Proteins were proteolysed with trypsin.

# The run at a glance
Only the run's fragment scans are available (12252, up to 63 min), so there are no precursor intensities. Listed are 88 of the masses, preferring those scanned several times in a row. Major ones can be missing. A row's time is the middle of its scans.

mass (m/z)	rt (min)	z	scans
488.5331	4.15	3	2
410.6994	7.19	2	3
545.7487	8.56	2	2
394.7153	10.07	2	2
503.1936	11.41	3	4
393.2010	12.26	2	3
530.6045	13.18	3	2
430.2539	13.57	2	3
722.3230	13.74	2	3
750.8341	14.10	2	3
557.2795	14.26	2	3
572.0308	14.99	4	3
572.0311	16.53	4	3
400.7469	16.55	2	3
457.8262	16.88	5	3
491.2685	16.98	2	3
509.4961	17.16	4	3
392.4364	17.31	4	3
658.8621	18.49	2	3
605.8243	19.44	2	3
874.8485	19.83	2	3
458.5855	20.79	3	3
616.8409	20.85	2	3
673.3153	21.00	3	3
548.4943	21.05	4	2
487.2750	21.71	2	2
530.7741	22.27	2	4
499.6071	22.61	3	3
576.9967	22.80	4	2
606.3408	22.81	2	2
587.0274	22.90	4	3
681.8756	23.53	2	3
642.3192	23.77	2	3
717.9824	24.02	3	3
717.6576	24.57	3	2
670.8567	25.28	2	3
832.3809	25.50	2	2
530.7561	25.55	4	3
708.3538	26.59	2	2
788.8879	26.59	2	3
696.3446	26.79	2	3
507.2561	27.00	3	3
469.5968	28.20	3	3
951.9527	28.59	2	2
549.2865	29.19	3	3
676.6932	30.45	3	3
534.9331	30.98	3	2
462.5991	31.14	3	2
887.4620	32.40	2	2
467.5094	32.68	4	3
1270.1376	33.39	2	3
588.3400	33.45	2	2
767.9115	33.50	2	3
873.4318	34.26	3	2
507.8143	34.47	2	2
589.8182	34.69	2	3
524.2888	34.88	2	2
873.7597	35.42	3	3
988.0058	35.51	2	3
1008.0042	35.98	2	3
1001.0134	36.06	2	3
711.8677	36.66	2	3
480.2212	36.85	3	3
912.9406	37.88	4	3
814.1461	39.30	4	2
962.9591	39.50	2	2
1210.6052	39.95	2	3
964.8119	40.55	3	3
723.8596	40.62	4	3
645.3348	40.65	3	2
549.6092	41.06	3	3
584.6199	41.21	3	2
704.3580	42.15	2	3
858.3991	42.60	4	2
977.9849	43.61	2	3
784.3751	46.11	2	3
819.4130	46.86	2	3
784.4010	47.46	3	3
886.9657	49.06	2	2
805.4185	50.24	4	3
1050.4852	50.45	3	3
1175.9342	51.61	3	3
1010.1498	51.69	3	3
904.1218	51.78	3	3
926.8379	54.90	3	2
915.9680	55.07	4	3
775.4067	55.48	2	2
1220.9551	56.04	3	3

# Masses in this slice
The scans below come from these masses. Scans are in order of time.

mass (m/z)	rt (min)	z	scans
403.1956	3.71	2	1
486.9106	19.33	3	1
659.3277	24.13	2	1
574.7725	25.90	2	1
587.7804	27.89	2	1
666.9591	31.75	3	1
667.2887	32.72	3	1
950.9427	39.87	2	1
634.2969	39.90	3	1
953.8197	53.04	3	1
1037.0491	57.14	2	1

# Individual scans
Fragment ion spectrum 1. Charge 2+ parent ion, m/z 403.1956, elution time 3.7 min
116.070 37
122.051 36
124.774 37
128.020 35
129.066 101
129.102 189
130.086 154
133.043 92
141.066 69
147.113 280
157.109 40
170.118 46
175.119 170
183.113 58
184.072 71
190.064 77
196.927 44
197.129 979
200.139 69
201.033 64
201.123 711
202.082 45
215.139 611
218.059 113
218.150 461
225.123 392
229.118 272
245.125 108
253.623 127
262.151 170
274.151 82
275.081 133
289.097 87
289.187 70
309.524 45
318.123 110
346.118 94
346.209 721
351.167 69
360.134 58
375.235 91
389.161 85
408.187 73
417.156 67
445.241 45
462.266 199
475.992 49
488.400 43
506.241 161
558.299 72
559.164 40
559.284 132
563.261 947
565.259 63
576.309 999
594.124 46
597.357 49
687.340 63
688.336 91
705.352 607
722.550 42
Peak labels: 563.261: y6, 346.209: y4, 201.123: y2-NH3, 215.139: a2, 218.150: y2, 225.123: b2-H2O, 147.113: y1, 129.102: y1-H2O, 506.241: y5, 130.086: y1-NH3, 275.081: int(GC(cam)G), 253.623: y5^2+, 218.059: int(GC(cam)), 129.066: int(GA), 346.118: int(GC(cam)GA), 133.043: C(cam) immonium, 289.097: int(C(cam)GA), 190.064: int(GC(cam)-CO), 289.187: y3, 200.139: y2-H2O, 360.134: int(C(cam)GAA)
Peptide: ELGC(cam)GAAK, probability 0.99
Probable second peptide in the scan: VENSISR/2 at m/z 402.71, with 175.119: y1, 229.118: b2, 262.151: y2, 375.235: y3, 462.266: y4, 576.309: y5, 705.352: y6

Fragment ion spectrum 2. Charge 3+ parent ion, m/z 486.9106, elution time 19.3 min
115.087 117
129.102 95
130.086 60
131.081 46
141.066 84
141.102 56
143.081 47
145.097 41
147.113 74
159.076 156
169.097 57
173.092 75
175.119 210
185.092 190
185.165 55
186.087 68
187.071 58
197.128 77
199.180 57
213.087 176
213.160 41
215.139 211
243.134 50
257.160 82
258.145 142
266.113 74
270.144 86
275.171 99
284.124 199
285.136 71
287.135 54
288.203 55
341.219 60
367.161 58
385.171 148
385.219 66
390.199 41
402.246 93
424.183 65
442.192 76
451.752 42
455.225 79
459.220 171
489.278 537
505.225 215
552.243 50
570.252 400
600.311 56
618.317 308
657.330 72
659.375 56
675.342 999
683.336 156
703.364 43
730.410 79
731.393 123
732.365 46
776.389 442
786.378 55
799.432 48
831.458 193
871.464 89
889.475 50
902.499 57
Peak labels: 675.342: y6, 489.278: y4, 776.389: y7, 570.252: b6, 618.317: y5, 215.139: int(LT), 175.119: y1, 284.124: b3, 185.092: a2, 213.087: b2, 683.336: b7, 159.076: int(TG), 385.171: b4, 402.246: y3, 871.464: y8-H2O, 270.144: int(PAT), 141.066: int(TG-H2O), 455.225: int(PATGQ), 197.128: int(LT-H2O), 442.192: b5, 173.092: int(AT), 266.113: b3-H2O, 657.330: y6-H2O, 186.087: int(GQ), 385.219: y3-NH3, 424.183: b5-H2O, 187.071: int(GE), 367.161: b4-H2O, 169.097: int(PA), 600.311: y5-H2O, 141.102: int(PA-CO), 288.203: y2, 287.135: int(TGQ), 889.475: y8, 552.243: b6-H2O, 131.081: int(TG-CO), 145.097: int(AT-CO)
Peptide: DPATGQLTGESNLR, probability 0.99

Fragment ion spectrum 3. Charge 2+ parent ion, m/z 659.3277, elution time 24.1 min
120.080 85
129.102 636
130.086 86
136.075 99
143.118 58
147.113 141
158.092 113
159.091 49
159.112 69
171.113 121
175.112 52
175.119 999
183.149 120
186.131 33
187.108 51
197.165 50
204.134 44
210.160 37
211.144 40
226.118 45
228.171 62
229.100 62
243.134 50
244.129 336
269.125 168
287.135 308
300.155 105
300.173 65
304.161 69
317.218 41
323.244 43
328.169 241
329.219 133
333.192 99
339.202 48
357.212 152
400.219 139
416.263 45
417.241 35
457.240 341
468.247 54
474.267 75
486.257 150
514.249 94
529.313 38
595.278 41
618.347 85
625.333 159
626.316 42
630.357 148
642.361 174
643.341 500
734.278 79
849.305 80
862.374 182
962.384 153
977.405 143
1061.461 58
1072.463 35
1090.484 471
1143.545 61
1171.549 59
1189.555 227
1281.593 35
Peak labels: 129.102: y1-H2O, 1090.484: y9, 1189.555: y10, 862.374: y7, 977.405: y8, 147.113: y1, 130.086: y1-NH3, 120.080: F immonium, 228.171: b2, 1143.545: a10, 1171.549: b10, 468.247: y4, 323.244: b3-H2O, 595.278: y10^2+, 317.218: y3, 211.144: b2-NH3, 210.160: b2-H2O, 1072.463: y9-H2O
Peptide: KVLDSFC(cam)EGLK with a sodium ion in place of a proton (+21.982 Da) (unlocalised), probability 0.90

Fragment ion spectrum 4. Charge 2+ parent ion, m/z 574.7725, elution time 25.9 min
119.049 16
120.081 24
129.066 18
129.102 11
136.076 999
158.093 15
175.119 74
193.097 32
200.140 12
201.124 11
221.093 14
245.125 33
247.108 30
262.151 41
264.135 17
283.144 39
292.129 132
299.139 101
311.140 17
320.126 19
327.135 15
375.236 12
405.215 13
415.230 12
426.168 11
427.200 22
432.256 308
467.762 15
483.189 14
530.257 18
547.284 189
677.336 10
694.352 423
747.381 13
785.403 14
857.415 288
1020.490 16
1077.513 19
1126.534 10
Peak labels: 136.076: Y immonium, 694.352: y6, 432.256: y4, 857.415: y7, 547.284: y5, 292.129: b3, 299.139: int(YY-CO), 175.119: y1, 262.151: y2, 283.144: int(YF-CO), 245.125: y2-NH3, 193.097: int(GY-CO), 120.081: F immonium, 320.126: int(FDG), 530.257: y5-NH3, 129.066: b2, 264.135: a3, 311.140: int(YF), 158.093: y1-NH3, 327.135: int(YY), 221.093: int(GY), 483.189: int(YFDG), 415.230: y4-NH3, 375.236: y3, 426.168: int(YFD), 201.124: int(IS)
Peptide: AGYYFDGISR, probability 0.99

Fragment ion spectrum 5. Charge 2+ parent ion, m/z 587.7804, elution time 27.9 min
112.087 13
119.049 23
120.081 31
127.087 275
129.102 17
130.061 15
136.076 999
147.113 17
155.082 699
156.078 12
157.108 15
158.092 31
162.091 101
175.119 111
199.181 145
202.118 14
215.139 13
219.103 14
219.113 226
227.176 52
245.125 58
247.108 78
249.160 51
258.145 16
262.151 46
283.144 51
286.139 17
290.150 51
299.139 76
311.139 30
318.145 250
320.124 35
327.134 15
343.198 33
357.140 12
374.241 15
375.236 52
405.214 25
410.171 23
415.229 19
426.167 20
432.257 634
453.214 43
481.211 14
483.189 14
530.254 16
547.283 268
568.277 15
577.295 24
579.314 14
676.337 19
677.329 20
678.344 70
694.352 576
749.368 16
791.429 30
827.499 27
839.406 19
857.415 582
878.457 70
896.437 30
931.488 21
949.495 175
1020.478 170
Against scan 4, this peptide measures about 26.02 Da heavier. The peaks in common include that scan's y1, y2, y3, y4, y5, y6 and y7. Shifted by that mass: scan 4's b2 to 155.082, b3 to 318.145.
Peak labels: 136.076: Y immonium, 155.082: b2, 432.257: y4, 857.415: y7, 694.352: y6, 127.087: a2, 547.283: y5, 318.145: b3, 1020.478: y8, 175.119: y1, 299.139: int(YY-CO), 245.125: y2-NH3, 375.236: y3, 283.144: int(YF-CO), 290.150: a3, 262.151: y2, 453.214: a4, 320.124: int(FDG), 120.081: F immonium, 158.092: y1-NH3, 311.139: int(YF), 677.329: y6-NH3, 426.167: int(YFD), 839.406: y7-H2O, 415.229: y4-NH3, 676.337: y6-H2O, 286.139: int(DGI), 258.145: int(GIS), 530.254: y5-NH3, 157.108: y1-H2O, 327.134: int(YY), 481.211: b4, 483.189: int(YFDG), 112.087: R-NH3 immonium
Peptide: (+26)-AGYYFDGISR, probability 0.90

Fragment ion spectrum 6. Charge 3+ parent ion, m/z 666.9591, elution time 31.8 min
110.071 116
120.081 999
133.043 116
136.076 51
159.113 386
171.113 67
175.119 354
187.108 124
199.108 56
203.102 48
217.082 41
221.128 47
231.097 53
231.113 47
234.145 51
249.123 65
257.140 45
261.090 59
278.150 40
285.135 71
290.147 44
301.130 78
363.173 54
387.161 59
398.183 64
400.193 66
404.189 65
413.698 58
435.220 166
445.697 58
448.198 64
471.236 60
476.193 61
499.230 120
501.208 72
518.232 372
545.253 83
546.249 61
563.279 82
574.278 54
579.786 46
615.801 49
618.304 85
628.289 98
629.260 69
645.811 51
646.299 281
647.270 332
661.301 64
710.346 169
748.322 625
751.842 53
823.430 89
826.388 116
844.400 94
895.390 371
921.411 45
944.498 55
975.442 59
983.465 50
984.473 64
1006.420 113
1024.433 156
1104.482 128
Peak labels: 120.081: F immonium, 748.322: y6, 518.232: y4, 895.390: y7, 175.119: y1, 647.270: y5, 646.299: b5, 1024.433: y8, 1104.482: b9, 499.230: b4, 826.388: b7-H2O, 110.071: H immonium, 1006.420: y8-H2O, 628.289: b5-H2O, 844.400: b7, 618.304: a5, 545.253: int(PYHF), 301.130: int(YH), 501.208: y4-NH3, 285.135: int(HF), 629.260: y5-H2O, 171.113: a2, 249.123: int(FT), 404.189: y3, 448.198: y7^2+, 398.183: int(PYH), 471.236: a4, 261.090: int(ME), 387.161: y3-NH3, 975.442: b8, 413.698: b7-H2O^2+, 199.108: b2, 363.173: b6-H2O^2+, 231.097: int(TE), 136.076: Y immonium, 203.102: int(TE-CO), 221.128: int(FT-CO), 231.113: int(FT-H2O), 257.140: int(HF-CO), 290.147: y2
Peptide: TPYHFPTMEFTENNDR, probability 0.99
Probable second peptide in the scan: SVTDC(cam)TSNFC(cam)LFQSNSK/3 at m/z 665.62, with 187.108: b2, 234.145: y2, 435.220: y4, 563.279: y5, 710.346: y6, 823.430: y7, 983.465: y8

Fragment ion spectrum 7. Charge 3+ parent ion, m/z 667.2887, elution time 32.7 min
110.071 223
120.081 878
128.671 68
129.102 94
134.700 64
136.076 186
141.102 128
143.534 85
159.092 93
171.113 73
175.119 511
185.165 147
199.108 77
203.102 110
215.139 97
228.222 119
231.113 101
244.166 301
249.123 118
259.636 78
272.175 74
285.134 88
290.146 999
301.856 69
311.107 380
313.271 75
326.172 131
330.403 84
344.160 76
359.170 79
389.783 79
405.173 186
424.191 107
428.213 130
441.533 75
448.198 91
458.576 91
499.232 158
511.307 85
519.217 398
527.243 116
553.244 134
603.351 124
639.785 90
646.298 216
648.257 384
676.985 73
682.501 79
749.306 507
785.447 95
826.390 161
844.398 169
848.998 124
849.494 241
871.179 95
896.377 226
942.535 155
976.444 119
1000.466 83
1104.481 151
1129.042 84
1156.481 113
Against scan 6, the neutral mass is about 0.99 Da heavier. Recurring here: scan 6's b2, b4, b5, b7, b9, y1 and y2. Shifted by that mass: scan 6's y3 to 405.173, y4 to 519.217, y5 to 648.257, y6 to 749.306, y7 to 896.377.
Peak labels: 290.146: y2, 120.081: F immonium, 175.119: y1, 749.306: y6, 519.217: y4, 648.257: y5, 896.377: y7, 110.071: H immonium, 646.298: b5, 136.076: Y immonium, 405.173: y3, 844.398: b7, 826.390: b7-H2O, 499.232: b4, 1104.481: b9, 249.123: int(FT), 231.113: int(FT-H2O), 448.198: int(YHF), 285.134: int(HF), 199.108: b2, 344.160: b3-H2O, 171.113: a2
Peptide: TPYHFPTMEFTENN(deam)DR, probability 0.99

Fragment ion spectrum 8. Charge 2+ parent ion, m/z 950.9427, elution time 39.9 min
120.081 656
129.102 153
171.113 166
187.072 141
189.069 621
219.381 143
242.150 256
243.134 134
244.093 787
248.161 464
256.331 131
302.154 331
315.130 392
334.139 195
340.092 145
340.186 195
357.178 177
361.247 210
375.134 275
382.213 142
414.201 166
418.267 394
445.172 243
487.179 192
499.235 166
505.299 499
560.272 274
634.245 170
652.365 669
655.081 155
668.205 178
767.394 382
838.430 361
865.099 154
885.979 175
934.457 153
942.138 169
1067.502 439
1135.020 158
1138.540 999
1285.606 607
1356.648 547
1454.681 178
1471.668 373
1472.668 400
Peak labels: 1138.540: y11, 244.093: int(QD), 652.365: y6, 120.081: F immonium, 189.069: b2, 1285.606: y12, 1356.648: y13, 505.299: y5, 248.161: y2, 1067.502: y10, 1472.668: y14 13C, 418.267: y4, 315.130: int(QDA), 767.394: y7, 1471.668: y14, 838.430: y8, 302.154: b3, 242.150: int(IQ), 361.247: y3, 334.139: int(DAF), 357.178: int(IQD), 414.201: int(GIQD), 171.113: int(GI), 934.457: y9-H2O, 129.102: y1-H2O, 187.072: int(DA)
Peptide: MGIQDAFADNADFSGLTK, probability 0.99

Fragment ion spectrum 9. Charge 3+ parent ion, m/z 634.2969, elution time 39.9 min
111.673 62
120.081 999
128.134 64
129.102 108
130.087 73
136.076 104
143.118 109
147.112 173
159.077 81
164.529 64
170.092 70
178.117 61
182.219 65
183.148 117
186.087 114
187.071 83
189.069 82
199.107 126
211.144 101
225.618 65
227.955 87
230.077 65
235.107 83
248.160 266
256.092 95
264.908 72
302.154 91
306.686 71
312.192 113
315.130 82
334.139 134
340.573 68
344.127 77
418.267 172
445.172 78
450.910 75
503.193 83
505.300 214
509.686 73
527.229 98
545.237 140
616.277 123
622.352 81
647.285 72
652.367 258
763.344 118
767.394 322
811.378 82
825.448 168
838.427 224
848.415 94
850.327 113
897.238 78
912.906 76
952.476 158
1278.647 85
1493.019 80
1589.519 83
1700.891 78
The same neutral mass as scan 8, in a different charge state and at about the same time. Shared peaks include that scan's b2, b3, y2, y4, y5, y6, y7 and y8.
Peak labels: 120.081: F immonium, 767.394: y7, 248.160: y2, 652.367: y6, 838.427: y8, 505.300: y5, 147.112: y1, 418.267: y4, 952.476: y9, 545.237: b5, 334.139: int(DAF), 616.277: b6, 763.344: b7, 186.087: int(NA), 129.102: y1-H2O, 527.229: b5-H2O, 302.154: b3, 235.107: int(FS), 187.071: int(DA), 189.069: b2, 315.130: int(QDA), 159.077: int(DA-CO), 130.087: y1-NH3, 230.077: int(DN)
Peptide: MGIQDAFADNADFSGLTK, probability 0.99

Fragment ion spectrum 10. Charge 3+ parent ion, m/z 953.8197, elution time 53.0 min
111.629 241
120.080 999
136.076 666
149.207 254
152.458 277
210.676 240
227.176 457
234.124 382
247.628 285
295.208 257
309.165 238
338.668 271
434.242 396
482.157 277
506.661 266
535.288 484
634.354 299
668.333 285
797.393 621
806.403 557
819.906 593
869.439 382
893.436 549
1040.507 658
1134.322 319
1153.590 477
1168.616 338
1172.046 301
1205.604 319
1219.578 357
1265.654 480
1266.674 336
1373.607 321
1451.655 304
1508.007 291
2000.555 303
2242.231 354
Peak labels: 120.080: F immonium, 136.076: Y immonium, 1040.507: y9, 797.393: b13^2+, 806.403: y7, 893.436: y8, 535.288: y4, 1153.590: y10, 227.176: b2, 434.242: y3, 1219.578: b10, 1266.674: y11, 634.354: y5, 309.165: y5-NH3^2+
Peptide: ILEDVKQDDYLNFILFSGDVTTWK, probability 0.90

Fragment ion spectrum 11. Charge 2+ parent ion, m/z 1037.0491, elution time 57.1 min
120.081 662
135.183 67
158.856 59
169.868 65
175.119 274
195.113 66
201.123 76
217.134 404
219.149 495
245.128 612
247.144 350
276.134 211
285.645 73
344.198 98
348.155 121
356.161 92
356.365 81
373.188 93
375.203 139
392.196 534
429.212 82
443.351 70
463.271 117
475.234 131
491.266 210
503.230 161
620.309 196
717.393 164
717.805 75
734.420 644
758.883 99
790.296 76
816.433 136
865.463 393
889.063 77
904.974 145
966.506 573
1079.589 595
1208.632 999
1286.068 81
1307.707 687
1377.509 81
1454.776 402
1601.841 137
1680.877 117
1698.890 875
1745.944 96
Peak labels: 1208.632: b10, 1698.890: y14, 1307.707: y11, 120.081: F immonium, 734.420: y6, 245.128: int(PF), 1079.589: y9, 966.506: y8, 392.196: int(PFF), 219.149: a2, 217.134: int(PF-CO), 1454.776: y12, 865.463: b7, 247.144: b2, 175.119: y1, 276.134: int(FQ), 491.266: int(PFFV), 620.309: int(PFFVE), 717.393: y6-NH3, 904.974: y15-H2O^2+, 375.203: b3, 1601.841: y13, 348.155: int(PYS), 1680.877: y14-H2O, 373.188: int(FQP)
Peptide: VFQPFFVELTMPYSVIR, probability 0.99

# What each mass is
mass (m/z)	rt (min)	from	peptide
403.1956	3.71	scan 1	ELGC(cam)GAAK
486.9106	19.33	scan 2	DPATGQLTGESNLR
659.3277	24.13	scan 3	KVLDSFC(cam)EGLK + a sodium ion in place of a proton (+21.982 Da) (site open)
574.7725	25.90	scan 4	AGYYFDGISR
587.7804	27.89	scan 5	(+26)-AGYYFDGISR
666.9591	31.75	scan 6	TPYHFPTMEFTENNDR
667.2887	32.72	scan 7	TPYHFPTMEFTENN(deam)DR
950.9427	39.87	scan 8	MGIQDAFADNADFSGLTK
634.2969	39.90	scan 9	MGIQDAFADNADFSGLTK
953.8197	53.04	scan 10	ILEDVKQDDYLNFILFSGDVTTWK
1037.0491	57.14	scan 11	VFQPFFVELTMPYSVIR